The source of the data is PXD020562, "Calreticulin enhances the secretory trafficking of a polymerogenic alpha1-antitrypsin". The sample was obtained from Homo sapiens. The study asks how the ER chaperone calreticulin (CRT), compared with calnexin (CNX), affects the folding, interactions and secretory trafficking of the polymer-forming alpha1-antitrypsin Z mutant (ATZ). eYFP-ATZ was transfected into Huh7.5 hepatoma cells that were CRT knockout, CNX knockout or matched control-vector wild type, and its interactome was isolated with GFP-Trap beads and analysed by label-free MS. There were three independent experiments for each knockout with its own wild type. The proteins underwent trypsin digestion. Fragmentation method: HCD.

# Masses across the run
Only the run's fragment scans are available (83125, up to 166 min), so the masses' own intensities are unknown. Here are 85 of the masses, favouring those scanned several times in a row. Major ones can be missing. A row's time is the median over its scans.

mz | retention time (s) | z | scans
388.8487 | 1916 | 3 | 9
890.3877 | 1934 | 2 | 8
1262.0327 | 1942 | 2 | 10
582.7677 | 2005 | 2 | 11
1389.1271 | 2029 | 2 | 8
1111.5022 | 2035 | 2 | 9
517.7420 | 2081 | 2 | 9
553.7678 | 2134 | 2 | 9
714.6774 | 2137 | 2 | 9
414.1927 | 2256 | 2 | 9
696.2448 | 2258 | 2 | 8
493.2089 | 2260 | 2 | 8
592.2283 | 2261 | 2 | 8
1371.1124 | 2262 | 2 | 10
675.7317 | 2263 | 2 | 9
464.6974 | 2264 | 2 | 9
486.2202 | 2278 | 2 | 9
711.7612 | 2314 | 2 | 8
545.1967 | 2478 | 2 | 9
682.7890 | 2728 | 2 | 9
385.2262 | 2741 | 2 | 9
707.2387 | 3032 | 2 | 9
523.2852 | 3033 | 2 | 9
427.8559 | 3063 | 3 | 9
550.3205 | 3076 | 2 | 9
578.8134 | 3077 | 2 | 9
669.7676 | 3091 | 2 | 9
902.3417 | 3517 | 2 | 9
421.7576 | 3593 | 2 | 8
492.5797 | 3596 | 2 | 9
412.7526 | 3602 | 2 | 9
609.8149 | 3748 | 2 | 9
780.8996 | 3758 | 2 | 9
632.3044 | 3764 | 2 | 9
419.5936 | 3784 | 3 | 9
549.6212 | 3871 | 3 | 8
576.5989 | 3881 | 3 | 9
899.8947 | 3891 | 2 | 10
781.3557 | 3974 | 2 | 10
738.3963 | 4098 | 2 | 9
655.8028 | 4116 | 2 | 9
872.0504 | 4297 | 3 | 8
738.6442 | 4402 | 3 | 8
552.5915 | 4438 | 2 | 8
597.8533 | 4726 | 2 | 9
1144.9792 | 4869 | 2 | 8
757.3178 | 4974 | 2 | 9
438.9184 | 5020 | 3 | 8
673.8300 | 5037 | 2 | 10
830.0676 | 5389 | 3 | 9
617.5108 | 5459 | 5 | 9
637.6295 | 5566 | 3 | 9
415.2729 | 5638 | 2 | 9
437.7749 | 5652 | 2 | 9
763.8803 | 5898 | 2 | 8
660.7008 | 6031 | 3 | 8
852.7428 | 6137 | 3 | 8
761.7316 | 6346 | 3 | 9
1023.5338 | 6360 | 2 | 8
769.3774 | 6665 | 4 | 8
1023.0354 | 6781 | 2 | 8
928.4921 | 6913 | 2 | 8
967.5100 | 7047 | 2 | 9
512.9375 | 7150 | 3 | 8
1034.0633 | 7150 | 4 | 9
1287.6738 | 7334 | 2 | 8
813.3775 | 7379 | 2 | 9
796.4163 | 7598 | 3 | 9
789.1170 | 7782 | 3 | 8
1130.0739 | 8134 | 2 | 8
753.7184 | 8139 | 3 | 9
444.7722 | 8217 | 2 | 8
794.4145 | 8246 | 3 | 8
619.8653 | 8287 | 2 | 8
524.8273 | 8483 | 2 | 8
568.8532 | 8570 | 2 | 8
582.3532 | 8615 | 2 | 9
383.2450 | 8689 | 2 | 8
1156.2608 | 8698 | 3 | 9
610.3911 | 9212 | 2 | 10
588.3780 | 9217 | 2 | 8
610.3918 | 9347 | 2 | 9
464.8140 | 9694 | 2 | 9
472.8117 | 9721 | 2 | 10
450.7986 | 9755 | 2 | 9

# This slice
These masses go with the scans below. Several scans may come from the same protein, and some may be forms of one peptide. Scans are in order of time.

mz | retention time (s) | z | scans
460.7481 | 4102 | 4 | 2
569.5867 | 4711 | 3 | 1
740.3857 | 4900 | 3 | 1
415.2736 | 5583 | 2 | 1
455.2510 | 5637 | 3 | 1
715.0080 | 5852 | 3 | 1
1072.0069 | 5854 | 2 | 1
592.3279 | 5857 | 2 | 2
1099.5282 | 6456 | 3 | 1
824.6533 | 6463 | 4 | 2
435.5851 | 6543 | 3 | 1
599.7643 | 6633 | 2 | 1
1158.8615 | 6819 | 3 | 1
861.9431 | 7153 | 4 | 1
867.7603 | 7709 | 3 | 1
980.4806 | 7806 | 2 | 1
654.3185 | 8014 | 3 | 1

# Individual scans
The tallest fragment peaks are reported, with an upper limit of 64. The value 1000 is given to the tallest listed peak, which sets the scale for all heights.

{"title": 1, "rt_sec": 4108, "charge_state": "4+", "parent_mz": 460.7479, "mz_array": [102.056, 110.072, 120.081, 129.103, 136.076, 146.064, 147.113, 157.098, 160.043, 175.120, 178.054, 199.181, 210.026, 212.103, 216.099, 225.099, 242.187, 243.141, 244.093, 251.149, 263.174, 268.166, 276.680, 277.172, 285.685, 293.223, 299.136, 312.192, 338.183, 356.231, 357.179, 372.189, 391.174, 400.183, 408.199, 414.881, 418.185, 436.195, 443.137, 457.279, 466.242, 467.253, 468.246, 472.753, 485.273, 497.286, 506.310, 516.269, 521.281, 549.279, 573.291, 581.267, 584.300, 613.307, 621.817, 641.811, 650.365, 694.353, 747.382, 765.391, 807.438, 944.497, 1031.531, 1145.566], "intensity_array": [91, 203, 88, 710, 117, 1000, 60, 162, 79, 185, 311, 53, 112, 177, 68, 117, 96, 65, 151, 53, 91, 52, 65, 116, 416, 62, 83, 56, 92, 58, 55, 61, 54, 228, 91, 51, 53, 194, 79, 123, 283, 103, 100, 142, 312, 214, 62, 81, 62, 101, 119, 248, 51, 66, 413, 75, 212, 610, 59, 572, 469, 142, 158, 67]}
Best match: LKNEIPNSHILDQYR
Confidence: 0.99
Fragment annotation:
694.353,y5
807.438,y6
621.817,y10++
485.273,b4
466.242,y3
581.267,y4
110.072,imm(H)
436.195,internal-PNSH
175.120,y1
1031.531,y8
944.497,y7
472.753,y7++
457.279,a4
573.291,y9++
136.076,imm(Y)
549.279,internal-PNSHI
468.246,b4-NH3
242.187,b2
338.183,y2
102.056,imm(E)
299.136,internal-PNS
516.269,y8++
1145.566,y9
613.307,y10-NH3++
243.141,b4++
372.189,internal-KNE
356.231,b3
357.179,internal-NEI
414.881,y10+++

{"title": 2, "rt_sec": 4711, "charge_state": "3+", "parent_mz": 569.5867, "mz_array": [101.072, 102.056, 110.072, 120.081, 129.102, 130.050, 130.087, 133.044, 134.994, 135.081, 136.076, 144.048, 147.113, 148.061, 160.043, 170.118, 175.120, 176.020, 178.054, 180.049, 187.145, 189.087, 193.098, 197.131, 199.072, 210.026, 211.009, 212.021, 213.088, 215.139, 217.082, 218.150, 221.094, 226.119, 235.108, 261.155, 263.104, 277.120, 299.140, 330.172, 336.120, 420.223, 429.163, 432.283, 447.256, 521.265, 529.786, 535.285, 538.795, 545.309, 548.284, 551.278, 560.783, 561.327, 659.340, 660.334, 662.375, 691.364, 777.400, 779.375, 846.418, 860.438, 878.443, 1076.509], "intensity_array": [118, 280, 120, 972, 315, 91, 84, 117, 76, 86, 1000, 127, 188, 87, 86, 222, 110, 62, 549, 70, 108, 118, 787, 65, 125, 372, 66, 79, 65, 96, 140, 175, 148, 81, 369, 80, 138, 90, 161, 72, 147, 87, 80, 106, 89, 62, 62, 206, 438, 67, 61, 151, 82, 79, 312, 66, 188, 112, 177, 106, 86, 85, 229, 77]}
Best match: GYDFESETDTETIAK isolated at M+1
Confidence: 0.99
Fragment annotation:
136.076,imm(Y)
120.081,imm(F)
193.098,a2
129.102,y1-H2O
102.056,imm(E)
878.443,y8
147.113,y1
662.375,y6
777.400,y7
218.150,y2
221.094,b2
336.120,b3
432.283,y4
860.438,y8-H2O
130.087,y1-NH3
561.327,y5
1076.509,y10-H2O

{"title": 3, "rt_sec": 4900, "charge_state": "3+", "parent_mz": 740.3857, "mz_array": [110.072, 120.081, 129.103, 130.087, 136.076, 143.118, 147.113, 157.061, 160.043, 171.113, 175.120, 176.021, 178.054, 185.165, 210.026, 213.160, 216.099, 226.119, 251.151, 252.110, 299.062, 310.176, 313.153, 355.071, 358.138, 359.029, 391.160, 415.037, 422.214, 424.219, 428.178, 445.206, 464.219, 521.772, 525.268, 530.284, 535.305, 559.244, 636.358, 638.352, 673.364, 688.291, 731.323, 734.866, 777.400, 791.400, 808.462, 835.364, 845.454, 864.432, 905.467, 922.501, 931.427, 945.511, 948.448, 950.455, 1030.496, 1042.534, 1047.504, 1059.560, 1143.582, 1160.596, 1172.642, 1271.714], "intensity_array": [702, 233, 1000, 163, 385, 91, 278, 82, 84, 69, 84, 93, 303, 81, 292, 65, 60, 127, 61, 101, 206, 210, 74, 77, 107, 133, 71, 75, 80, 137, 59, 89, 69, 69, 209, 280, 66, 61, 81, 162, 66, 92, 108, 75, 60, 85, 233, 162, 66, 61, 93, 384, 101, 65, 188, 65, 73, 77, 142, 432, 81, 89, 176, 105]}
Best match: SDKNNEFIVIHNGIITNYK
Confidence: 0.99
Fragment annotation:
129.103,y1-H2O
110.072,imm(H)
1059.560,y9
136.076,imm(Y)
922.501,y8
530.284,y9++
147.113,y1
808.462,y7
120.081,imm(F)
310.176,y2
525.268,y4
948.448,b8
1172.642,y10
130.087,y1-NH3
638.352,y5
835.364,b7
1047.504,b9
424.219,y3
358.138,internal-NNE
1271.714,y11
252.110,internal-HN
931.427,b8-NH3
905.467,y8-NH3
688.291,b6
143.118,internal-GI-CO
445.206,b4
1160.596,b10
791.400,b14++
185.165,internal-IV-CO
1143.582,b10-NH3
636.358,y11++
422.214,internal-IHNG
1042.534,y9-NH3
734.866,b13++
313.153,b3-H2O
1030.496,b9-NH3
391.160,internal-NEF
521.772,y9-NH3++
171.113,internal-GI
213.160,internal-IV
251.151,internal-IH
559.244,b5
216.099,internal-TN
428.178,b4-NH3

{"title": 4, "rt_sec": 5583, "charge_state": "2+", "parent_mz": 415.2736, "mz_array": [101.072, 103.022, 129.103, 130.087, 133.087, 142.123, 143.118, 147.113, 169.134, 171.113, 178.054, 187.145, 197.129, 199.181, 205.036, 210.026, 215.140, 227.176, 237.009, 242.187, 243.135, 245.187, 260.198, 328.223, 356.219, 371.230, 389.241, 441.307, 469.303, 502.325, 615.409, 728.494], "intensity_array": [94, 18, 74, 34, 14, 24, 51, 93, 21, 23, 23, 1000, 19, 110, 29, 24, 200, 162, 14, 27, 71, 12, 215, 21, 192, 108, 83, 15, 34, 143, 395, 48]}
Best match: ITLLELK
Confidence: 0.95
Fragment annotation:
187.145,a2
615.409,y5
260.198,y2
215.140,b2
356.219,internal-LLE
227.176,internal-LL
502.325,y4
199.181,internal-LL-CO
371.230,y3-H2O
147.113,y1
389.241,y3
129.103,y1-H2O
243.135,internal-LE
469.303,internal-LLEL
130.087,y1-NH3
242.187,y2-H2O
328.223,b3
197.129,b2-H2O
441.307,b4

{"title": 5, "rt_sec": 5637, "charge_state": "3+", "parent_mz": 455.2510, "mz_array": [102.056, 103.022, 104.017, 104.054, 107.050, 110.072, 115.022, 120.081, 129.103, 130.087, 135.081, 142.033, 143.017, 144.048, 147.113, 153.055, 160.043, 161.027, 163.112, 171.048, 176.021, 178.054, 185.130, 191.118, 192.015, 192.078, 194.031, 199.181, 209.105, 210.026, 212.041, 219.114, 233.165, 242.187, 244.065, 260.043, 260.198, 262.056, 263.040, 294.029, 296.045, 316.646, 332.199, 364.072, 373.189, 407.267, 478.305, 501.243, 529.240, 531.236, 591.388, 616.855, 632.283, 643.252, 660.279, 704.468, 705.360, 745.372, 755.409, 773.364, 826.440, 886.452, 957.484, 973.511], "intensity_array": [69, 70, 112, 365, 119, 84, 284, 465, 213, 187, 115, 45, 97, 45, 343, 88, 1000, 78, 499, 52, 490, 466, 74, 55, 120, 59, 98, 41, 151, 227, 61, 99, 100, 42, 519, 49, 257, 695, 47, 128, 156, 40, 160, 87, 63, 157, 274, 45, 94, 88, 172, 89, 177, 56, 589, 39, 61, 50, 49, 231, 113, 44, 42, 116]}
Best match: MNREEILAFIK
Confidence: 0.99
Fragment annotation:
660.279,b5
120.081,imm(F)
104.054,imm(M)
147.113,y1
478.305,y4
260.198,y2
773.364,b6
129.103,y1-H2O
130.087,y1-NH3
632.283,a5
591.388,y5
332.199,internal-LAF
407.267,y3
529.240,internal-NREE
616.855,y10++
531.236,b4
102.056,imm(E)
643.252,b5-NH3
745.372,a6
886.452,b7
242.187,y2-H2O
957.484,b8
704.468,y6

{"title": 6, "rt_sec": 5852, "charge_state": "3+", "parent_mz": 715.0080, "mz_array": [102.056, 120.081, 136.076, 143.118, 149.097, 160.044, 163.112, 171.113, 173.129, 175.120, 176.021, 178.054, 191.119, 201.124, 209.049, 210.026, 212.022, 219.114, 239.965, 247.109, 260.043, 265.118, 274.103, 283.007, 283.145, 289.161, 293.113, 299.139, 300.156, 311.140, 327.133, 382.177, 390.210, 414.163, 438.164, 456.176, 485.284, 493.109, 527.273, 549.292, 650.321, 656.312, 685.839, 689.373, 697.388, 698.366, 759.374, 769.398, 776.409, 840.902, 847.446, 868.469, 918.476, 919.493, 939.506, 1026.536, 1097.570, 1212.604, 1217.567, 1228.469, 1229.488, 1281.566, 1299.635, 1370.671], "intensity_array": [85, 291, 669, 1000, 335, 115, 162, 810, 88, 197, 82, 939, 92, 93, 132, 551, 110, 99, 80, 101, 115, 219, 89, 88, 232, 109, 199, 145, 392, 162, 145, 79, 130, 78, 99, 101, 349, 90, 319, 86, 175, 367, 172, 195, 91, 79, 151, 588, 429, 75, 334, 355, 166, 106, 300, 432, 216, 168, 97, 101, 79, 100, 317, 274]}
Best match: AVEYYFASDASAVIEHTNR
Confidence: 0.99
Fragment annotation:
143.118,a2
171.113,b2
136.076,imm(Y)
769.398,y6
1026.536,y9
300.156,b3
656.312,y5
868.469,y7
527.273,y4
1299.635,y12
939.506,y8
120.081,imm(F)
1370.671,y13
283.145,internal-YF-CO
265.118,internal-EY-CO
1097.570,y10
293.113,internal-EY
175.120,y1
650.321,y12++
685.839,y13++
1212.604,y11
311.140,internal-YF
759.374,y14++
299.139,internal-YY-CO
327.133,internal-YY
390.210,y3
289.161,y2
456.176,internal-EYY
219.114,internal-FA
191.119,internal-FA-CO
274.103,internal-ASD
549.292,y10++
102.056,imm(E)
382.177,internal-YFA
840.902,y15++

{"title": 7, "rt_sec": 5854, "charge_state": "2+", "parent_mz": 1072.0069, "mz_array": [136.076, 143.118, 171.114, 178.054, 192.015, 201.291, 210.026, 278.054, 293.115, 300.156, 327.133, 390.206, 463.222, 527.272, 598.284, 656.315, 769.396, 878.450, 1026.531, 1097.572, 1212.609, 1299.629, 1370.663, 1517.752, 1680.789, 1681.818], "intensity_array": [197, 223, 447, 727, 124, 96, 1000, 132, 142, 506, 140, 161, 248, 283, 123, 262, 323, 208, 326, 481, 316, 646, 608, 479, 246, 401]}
Same neutral mass as scan 6, at another charge and at about the same time. The peaks in common include that scan's y4, y5, y6, y9, y10, y11, y12 and y13.
Best match: AVEYYFASDASAVIEHTNR
Confidence: 0.99
Fragment annotation:
1299.629,y12
1370.663,y13
300.156,b3
1097.572,y10
1517.752,y14
171.114,b2
1026.531,y9
769.396,y6
1212.609,y11
527.272,y4
656.315,y5
463.222,b4
1680.789,y15
143.118,a2
136.076,imm(Y)
390.206,y3
293.115,internal-EY
327.133,internal-YY
598.284,y11-NH3++

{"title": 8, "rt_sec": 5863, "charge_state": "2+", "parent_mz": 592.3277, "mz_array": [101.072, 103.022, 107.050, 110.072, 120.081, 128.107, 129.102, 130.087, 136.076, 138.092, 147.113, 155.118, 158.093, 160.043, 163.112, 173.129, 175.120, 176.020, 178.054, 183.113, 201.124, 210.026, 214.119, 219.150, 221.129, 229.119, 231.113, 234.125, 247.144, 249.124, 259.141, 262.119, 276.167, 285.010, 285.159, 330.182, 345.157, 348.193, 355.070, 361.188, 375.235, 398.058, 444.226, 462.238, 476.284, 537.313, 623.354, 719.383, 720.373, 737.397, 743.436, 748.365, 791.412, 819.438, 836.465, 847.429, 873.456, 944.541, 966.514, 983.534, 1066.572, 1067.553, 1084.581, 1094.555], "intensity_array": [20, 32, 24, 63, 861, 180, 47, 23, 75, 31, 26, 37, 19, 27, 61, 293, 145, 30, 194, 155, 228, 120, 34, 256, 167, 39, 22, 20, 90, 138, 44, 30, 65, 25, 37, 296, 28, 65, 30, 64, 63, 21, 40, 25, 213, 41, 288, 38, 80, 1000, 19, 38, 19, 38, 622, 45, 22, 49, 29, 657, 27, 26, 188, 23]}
Best match: VTFVNFTVTR
Confidence: 0.99
Fragment annotation:
737.397,y6
120.081,imm(F)
983.534,y8
836.465,y7
330.182,b3-H2O
173.129,a2
623.354,y5
219.150,internal-FV-CO
201.124,b2
476.284,y4
1084.581,y9
221.129,internal-TF-CO
183.113,b2-H2O
175.120,y1
249.124,internal-TF
247.144,internal-FV
720.373,y6-NH3
276.167,y2
348.193,b3
361.188,internal-FVN
375.235,y3
259.141,y2-NH3
819.438,y7-NH3
719.383,y6-H2O
214.119,internal-VN
262.119,internal-NF
966.514,y8-NH3
1066.572,y9-H2O
1067.553,y9-NH3
462.238,internal-TFVN
231.113,internal-TF-H2O
234.125,internal-NF-CO
158.093,y1-NH3
791.412,b7-H2O

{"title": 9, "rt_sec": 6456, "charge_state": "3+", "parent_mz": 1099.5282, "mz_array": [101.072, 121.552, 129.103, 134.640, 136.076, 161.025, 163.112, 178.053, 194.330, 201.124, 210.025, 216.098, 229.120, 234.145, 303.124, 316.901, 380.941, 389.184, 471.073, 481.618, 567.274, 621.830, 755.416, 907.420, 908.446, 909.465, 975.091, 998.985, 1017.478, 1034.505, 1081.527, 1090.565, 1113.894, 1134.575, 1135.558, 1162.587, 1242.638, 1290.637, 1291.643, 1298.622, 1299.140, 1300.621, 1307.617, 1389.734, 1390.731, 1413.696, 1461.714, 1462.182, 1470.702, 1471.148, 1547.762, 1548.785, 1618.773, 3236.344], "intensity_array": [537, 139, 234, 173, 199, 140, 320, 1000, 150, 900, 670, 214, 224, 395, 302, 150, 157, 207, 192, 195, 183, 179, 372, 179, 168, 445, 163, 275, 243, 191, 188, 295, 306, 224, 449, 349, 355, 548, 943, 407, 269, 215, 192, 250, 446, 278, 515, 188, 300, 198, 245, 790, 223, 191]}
Best match: DIQNTQC[Carbamidomethyl]LLN[Deamidated]VEHLSAGC[Carbamidomethyl]PHVTLQFADSK
Confidence: 0.65
Alternative assignments: DIQN[Deamidated]TQC[Carbamidomethyl]LLNVEHLSAGC[Carbamidomethyl]PHVTLQFADSK 0.15; DIQNTQ[Deamidated]C[Carbamidomethyl]LLNVEHLSAGC[Carbamidomethyl]PHVTLQFADSK 0.05
Fragment annotation (top candidate):
201.124,a2
1290.637,y23-NH3++
101.072,imm(Q)
1461.714,y26-H2O++
909.465,y8
234.145,y2
1242.638,y11
1162.587,y21++
1470.702,y26++
1413.696,y25++
998.985,y18++
1299.140,y23++
129.103,y1-H2O
229.120,b2
1300.621,b11
216.098,internal-SAG
1462.182,y26-NH3++
567.274,y5
621.830,y11++

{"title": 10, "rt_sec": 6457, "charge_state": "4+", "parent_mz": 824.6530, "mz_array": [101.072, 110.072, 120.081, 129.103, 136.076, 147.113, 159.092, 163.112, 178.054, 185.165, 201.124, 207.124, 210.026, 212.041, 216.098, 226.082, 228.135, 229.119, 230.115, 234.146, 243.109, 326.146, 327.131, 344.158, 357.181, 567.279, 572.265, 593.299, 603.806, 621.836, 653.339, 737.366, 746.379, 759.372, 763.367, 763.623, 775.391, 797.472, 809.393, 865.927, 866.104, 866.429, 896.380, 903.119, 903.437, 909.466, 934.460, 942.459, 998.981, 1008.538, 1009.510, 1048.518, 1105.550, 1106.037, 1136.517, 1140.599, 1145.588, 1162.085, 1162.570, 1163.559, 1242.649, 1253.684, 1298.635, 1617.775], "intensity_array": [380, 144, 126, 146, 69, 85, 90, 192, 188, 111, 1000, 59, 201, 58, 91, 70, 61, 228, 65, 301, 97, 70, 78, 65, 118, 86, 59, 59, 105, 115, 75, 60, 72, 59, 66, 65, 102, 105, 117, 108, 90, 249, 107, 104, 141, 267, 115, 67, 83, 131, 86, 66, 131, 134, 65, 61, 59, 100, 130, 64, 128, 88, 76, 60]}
Best match: DIQNTQC[Carbamidomethyl]LLNVEHLSAGC[Carbamidomethyl]PHVTLQFADSK
Confidence: 0.99
Fragment annotation:
201.124,a2
101.072,imm(Q)
234.146,y2
909.466,y8
229.119,b2
129.103,y1-H2O
110.072,imm(H)
1105.550,y20++
1008.538,y9
1242.649,y11
120.081,imm(F)
357.181,b3
809.393,y15++
621.836,y11++
934.460,y17++
865.927,y16++
1162.085,y21++
243.109,internal-QN
216.098,internal-NT
866.104,y23+++
567.279,y5
147.113,y1
998.981,y18++
1298.635,y23++
326.146,internal-QNT-H2O
942.459,y25+++
763.367,b20+++
1048.518,y19++
230.115,internal-TQ
344.158,internal-QNT
228.135,internal-LN
737.366,y20+++
1617.775,y15
572.265,b5
1145.588,y10

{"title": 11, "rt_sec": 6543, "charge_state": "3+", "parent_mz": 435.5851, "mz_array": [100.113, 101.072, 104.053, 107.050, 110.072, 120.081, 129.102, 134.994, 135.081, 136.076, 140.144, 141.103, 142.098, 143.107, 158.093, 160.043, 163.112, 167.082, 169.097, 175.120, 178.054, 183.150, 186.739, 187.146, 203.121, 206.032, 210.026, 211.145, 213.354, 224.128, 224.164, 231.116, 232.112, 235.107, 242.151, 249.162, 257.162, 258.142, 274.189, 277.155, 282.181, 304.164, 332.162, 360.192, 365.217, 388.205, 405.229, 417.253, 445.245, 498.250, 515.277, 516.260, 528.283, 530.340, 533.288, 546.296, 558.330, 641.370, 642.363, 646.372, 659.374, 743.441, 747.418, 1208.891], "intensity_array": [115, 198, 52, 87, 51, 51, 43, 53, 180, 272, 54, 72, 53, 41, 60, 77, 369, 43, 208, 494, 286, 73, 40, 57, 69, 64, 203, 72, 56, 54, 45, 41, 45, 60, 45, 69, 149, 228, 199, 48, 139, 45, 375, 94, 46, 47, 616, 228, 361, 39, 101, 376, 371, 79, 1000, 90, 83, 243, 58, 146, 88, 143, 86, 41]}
Best match: LPAYLTIQMVR
Confidence: 0.99
Fragment annotation:
533.288,y4
405.229,y3
175.120,y1
516.260,y4-NH3
332.162,internal-PAY
445.245,b4
136.076,imm(Y)
641.370,b6-H2O
417.253,a4
169.097,internal-PA
274.189,y2
101.072,imm(Q)
257.162,y2-NH3
646.372,y5
282.181,b3
515.277,y4-H2O
546.296,internal-PAYLT
659.374,b6
747.418,y6
558.330,b5
183.150,a2
141.103,internal-PA-CO
211.145,b2
249.162,internal-YL-CO
203.121,internal-MV-CO
158.093,y1-NH3
235.107,internal-AY
104.053,imm(M)
277.155,internal-YL
388.205,y3-NH3
242.151,internal-IQ
231.116,internal-MV

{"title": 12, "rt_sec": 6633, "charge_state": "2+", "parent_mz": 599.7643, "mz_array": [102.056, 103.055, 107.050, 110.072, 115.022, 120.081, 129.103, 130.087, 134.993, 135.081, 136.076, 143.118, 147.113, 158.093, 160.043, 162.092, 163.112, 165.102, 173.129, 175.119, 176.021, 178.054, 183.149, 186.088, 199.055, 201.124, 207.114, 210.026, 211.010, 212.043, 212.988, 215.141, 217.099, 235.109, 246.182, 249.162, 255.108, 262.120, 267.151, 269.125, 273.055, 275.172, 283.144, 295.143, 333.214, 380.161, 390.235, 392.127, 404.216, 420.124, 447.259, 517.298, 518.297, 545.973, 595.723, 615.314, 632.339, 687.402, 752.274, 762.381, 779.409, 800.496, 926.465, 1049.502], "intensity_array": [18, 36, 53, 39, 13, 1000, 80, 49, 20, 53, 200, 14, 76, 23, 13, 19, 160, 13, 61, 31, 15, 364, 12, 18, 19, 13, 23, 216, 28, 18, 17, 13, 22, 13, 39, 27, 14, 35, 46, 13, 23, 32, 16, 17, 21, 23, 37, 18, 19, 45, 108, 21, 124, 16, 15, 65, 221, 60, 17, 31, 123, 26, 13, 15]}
Best match: C[Pyro-carbamidomethyl]EFFNAGGSVK
Confidence: 0.75
Fragment annotation:
120.081,imm(F)
632.339,y7
518.297,y6
779.409,y8
447.259,y5
129.103,y1-H2O
147.113,y1
615.314,y7-NH3
130.087,y1-NH3
267.151,internal-FF-CO
420.124,b3
246.182,y2
390.235,y4
262.120,internal-FN
762.381,y8-NH3
273.055,b2
158.093,internal-NA-CO
333.214,y3
392.127,a3
102.056,imm(E)
186.088,internal-NA
295.143,internal-FF
752.274,b6

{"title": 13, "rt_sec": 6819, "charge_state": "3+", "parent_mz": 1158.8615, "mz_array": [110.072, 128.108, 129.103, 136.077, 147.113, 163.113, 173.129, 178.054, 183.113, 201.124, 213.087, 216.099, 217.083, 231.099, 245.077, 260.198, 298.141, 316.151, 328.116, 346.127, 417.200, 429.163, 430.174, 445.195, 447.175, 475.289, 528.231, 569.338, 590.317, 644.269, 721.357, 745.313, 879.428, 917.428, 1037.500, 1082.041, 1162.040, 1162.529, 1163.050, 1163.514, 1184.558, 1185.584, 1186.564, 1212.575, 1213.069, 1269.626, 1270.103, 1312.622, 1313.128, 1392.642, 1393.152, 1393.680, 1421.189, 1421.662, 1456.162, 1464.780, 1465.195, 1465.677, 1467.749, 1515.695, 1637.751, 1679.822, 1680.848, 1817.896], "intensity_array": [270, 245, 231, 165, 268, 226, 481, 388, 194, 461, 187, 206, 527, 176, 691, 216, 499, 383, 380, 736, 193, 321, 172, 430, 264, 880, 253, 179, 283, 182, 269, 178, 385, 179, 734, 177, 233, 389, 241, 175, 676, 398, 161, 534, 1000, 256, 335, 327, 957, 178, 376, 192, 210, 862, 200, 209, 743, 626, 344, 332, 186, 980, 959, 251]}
Best match: VTDETSGC[Carbamidomethyl]SLTC[Carbamidomethyl]AQFHPDGLIFGTGTMDSQIK isolated at M+1
Confidence: 0.60
Alternative assignments: VTDETSGC[Carbamidomethyl]SLTC[Carbamidomethyl]AQ[Deamidated]FHPDGLIFGTGTMDSQIK 0.20
Fragment annotation (top candidate):
1213.069,y22++ iso1
1679.822,y16
1313.128,y24++ iso1
475.289,y4
346.127,internal-TDE
1037.500,y10
245.077,internal-DE
1184.558,y11
1212.575,y22++
217.083,internal-TD
298.141,b3-H2O
173.129,a2
201.124,b2
445.195,b4
879.428,y8
316.151,b3
328.116,internal-TDE-H2O
1393.152,y25++ iso1
1467.749,y14
1312.622,y24++
590.317,y5
110.072,imm(H)
721.357,y6
147.113,y1
447.175,internal-TDET
528.231,b5-H2O
1162.040,y21++
129.103,y1-H2O
260.198,y2
216.099,internal-SQ
1456.162,y27-NH3++
183.113,b2-H2O
417.200,a4
213.087,internal-PD
1392.642,y25++
1082.041,y20++
231.099,internal-ET

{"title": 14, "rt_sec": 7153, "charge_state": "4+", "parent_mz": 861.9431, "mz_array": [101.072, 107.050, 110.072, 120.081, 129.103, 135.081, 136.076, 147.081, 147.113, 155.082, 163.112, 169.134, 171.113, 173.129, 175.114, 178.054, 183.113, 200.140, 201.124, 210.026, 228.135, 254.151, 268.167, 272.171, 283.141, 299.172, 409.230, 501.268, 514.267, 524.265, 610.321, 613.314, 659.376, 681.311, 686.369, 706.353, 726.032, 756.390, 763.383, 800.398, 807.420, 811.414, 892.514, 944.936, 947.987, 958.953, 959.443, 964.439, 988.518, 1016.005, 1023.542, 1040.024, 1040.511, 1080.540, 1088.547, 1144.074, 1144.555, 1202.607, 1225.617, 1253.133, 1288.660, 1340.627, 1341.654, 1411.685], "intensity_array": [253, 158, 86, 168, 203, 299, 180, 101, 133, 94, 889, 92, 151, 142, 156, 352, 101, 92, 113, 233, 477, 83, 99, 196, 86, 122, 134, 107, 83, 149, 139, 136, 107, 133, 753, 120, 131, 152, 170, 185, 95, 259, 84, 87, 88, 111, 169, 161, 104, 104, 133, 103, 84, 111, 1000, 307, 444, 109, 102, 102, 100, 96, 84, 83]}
Best match: LNATNIELATVQPGQNFHMFTKEELEEVIK isolated at M+1
Confidence: 0.45
Alternative assignments: LNATNIELATVQ[Deamidated]PGQNFHMFTKEELEEVIK 0.35; LNATNIELATVQPGQN[Deamidated]FHMFTKEELEEVIK 0.05
Fragment annotation (top candidate):
1088.547,y18++
228.135,b2
1144.074,y19-NH3++
101.072,imm(Q)
129.103,y1-H2O
120.081,imm(F)
756.390,b7
610.321,b6-NH3
147.113,y1
1023.542,b10-H2O
681.311,internal-PGQNFH
726.032,y18+++
299.172,b3
988.518,y8
1040.024,y17++
200.140,a2
110.072,imm(H)
283.141,internal-QPG
1040.511,b19++
514.267,b5

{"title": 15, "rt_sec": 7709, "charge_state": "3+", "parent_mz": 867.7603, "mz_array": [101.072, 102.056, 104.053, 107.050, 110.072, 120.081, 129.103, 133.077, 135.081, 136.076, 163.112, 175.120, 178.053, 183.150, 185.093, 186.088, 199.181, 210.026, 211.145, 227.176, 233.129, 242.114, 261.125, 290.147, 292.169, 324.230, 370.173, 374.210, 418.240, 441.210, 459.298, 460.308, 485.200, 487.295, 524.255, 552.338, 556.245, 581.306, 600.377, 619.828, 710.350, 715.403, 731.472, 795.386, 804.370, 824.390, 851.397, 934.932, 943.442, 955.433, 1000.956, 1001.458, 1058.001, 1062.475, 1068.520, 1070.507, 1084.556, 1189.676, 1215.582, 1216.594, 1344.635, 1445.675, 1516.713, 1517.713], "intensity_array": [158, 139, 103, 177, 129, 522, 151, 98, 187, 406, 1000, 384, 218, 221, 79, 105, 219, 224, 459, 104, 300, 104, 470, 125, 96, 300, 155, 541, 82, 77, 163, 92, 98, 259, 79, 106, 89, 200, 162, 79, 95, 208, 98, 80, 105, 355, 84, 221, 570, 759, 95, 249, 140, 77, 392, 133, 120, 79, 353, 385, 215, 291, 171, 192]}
Best match: YPLIIDPSGQATEFIMNEYKDR isolated at M+1
Confidence: 0.90
Fragment annotation:
955.433,y7
943.442,y16++
374.210,b3
120.081,imm(F)
261.125,b2
211.145,internal-PL
136.076,imm(Y)
1068.520,y8
1216.594,y9 iso1
175.120,y1
824.390,y6
1215.582,y9
233.129,a2
324.230,internal-PLI
1445.675,y11
487.295,b4
1001.458,y17++ iso1
934.932,y16-NH3++
183.150,internal-PL-CO
199.181,internal-LI-CO
1344.635,y10
715.403,b6
581.306,y4
1517.713,y12 iso1
1516.713,y12
459.298,a4
600.377,b5
101.072,imm(Q)
370.173,internal-PSGQ
102.056,imm(E)
290.147,y2
1084.556,b10
552.338,internal-PLIID
186.088,internal-GQ
242.114,internal-PSG
227.176,internal-LI
104.053,imm(M)
292.169,internal-YK
710.350,y5
1000.956,y17++
851.397,y14++
418.240,y3
185.093,internal-PS
441.210,internal-PSGQA

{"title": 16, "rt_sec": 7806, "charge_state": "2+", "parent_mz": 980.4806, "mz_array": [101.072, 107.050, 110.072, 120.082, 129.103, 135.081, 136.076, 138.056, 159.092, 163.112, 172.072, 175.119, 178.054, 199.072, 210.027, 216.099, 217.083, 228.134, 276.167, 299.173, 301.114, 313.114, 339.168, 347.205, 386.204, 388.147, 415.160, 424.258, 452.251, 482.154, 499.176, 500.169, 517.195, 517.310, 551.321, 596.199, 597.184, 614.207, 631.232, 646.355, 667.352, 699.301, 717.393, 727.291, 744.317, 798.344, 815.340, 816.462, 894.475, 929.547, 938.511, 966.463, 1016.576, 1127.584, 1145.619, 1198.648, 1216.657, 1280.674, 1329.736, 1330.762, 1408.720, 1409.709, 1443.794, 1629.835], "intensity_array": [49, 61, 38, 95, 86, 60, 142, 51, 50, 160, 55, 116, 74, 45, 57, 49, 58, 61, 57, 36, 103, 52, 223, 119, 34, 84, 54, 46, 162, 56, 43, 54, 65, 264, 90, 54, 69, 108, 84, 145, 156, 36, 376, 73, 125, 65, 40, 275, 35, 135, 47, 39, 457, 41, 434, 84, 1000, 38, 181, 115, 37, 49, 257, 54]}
Best match: DTNGENIAESLVAEGLATR
Confidence: 0.99
Fragment annotation:
1216.657,y12
1016.576,y10
1145.619,y11
717.393,y7
816.462,y8
517.310,y5
1443.794,y14
1329.736,y13
646.355,y6
929.547,y9
744.317,b7
347.205,y3
175.119,y1
614.207,b6-NH3
301.114,internal-NGE
1198.648,y12-H2O
388.147,b4
631.232,b6
727.291,b7-NH3
517.195,b5
228.134,internal-NI
217.083,b2
276.167,y2
172.072,internal-NG
1629.835,y16
500.169,b5-NH3
415.160,internal-NGEN
313.114,b3-H2O
216.099,internal-TN
199.072,b2-H2O
499.176,b5-H2O
299.173,internal-NIA

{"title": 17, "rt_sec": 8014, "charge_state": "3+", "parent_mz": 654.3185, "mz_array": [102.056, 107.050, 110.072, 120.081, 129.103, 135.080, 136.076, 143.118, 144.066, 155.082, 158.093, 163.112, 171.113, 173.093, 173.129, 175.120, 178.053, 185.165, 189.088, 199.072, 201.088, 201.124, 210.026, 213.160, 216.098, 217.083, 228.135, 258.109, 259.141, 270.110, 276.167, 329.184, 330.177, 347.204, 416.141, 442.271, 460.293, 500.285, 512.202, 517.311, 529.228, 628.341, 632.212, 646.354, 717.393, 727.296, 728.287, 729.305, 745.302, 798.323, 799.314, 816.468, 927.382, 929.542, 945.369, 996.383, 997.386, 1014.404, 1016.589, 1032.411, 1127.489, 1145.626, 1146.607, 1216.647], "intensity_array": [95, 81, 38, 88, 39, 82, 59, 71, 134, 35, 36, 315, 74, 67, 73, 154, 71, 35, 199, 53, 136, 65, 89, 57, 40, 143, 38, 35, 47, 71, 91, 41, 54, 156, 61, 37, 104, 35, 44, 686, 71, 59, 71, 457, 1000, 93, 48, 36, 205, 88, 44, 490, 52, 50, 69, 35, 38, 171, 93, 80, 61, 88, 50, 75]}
Relative to scan 16, the neutral mass is about 0.99 Da heavier. Recurring here: that scan's y5, y6, y7, y8, y9, y10, y11 and y12. Shifted by that mass: scan 16's b6 to 632.212, b7 to 745.302.
Best match: DTN[Deamidated]GENIAESLVAEGLATR
Confidence: 0.85
Alternative assignments: DTNGEN[Deamidated]IAESLVAEGLATR 0.10
Fragment annotation (top candidate):
717.393,y7
517.311,y5
816.468,y8
646.354,y6
745.302,b7
189.088,a2
1014.404,b10-H2O
347.204,y3
175.120,y1
217.083,b2
201.088,internal-AE
460.293,y4
102.056,imm(E)
727.296,b7-H2O
1016.589,y10
276.167,y2
798.323,b8-H2O
1145.626,y11
1032.411,b10
1216.647,y12
171.113,internal-VA
173.129,internal-SL-CO
143.118,internal-VA-CO
632.212,b6
945.369,b9
173.093,internal-AT
201.124,internal-SL
416.141,internal-N[Deamidated]GEN
1127.489,b11-H2O
628.341,y6-H2O
213.160,internal-LV
330.177,y3-NH3
199.072,b2-H2O
927.382,b9-H2O
929.542,y9
728.287,b7-NH3
259.141,y2-NH3
799.314,b8-NH3
228.135,internal-NI
442.271,y4-H2O
158.093,y1-NH3
155.082,internal-AT-H2O
185.165,internal-LV-CO
500.285,y5-NH3
258.109,internal-AEG

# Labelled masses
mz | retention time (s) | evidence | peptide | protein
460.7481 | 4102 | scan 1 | LKNEIPNSHILDQYR | CBS
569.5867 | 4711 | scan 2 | GYDFESETDTETIAK isolated at M+1 | GFPT1
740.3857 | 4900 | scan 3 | SDKNNEFIVIHNGIITNYK | GFPT1
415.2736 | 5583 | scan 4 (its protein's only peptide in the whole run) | ITLLELK | THAP5 (rests on one peptide)
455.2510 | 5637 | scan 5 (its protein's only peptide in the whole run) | MNREEILAFIK | RABGGTB (rests on one peptide)
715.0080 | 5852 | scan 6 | AVEYYFASDASAVIEHTNR | GFPT1
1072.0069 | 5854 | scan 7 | AVEYYFASDASAVIEHTNR | GFPT1
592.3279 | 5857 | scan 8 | VTFVNFTVTR | DYNC1H1
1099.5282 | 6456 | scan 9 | DIQNTQC[Carbamidomethyl]LLN[Deamidated]VEHLSAGC[Carbamidomethyl]PHVTLQFADSK (site uncertain) | SND1
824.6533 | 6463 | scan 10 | DIQNTQC[Carbamidomethyl]LLNVEHLSAGC[Carbamidomethyl]PHVTLQFADSK | SND1
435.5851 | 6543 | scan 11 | LPAYLTIQMVR | USP14
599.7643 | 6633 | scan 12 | C[Pyro-carbamidomethyl]EFFNAGGSVK (uncertain) | CBS, if the peptide is right
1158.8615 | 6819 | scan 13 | VTDETSGC[Carbamidomethyl]SLTC[Carbamidomethyl]AQFHPDGLIFGTGTMDSQIK isolated at M+1 (uncertain) | PRPF19, if the peptide is right
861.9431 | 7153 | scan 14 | LNATNIELATVQPGQNFHMFTKEELEEVIK isolated at M+1 (modification uncertain) | PSMA5
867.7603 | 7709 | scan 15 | YPLIIDPSGQATEFIMNEYKDR isolated at M+1 | DYNC1H1
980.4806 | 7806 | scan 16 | DTNGENIAESLVAEGLATR | SND1
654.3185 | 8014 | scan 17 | DTN[Deamidated]GENIAESLVAEGLATR (site uncertain) | SND1

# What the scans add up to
- Scans 2, 3, 6 and 7: 3 peptides of Glutamine--fructose-6-phosphate aminotransferase [isomerizing] 1 (GFPT1, Q06210). These scans cover residues 112-130, 140-154 and 272-290 of its 699 residues.
- Scans 8 and 15: 2 peptides of Cytoplasmic dynein 1 heavy chain 1 (DYNC1H1, Q14204). These scans cover residues 3586-3607 and 3696-3705 of its 4646 residues.
- Scans 9, 10, 16 and 17: 2 peptides of Staphylococcal nuclease domain-containing protein 1 (SND1, Q7KZF4). These scans cover residues 117-135 and 820-848 of its 910 residues.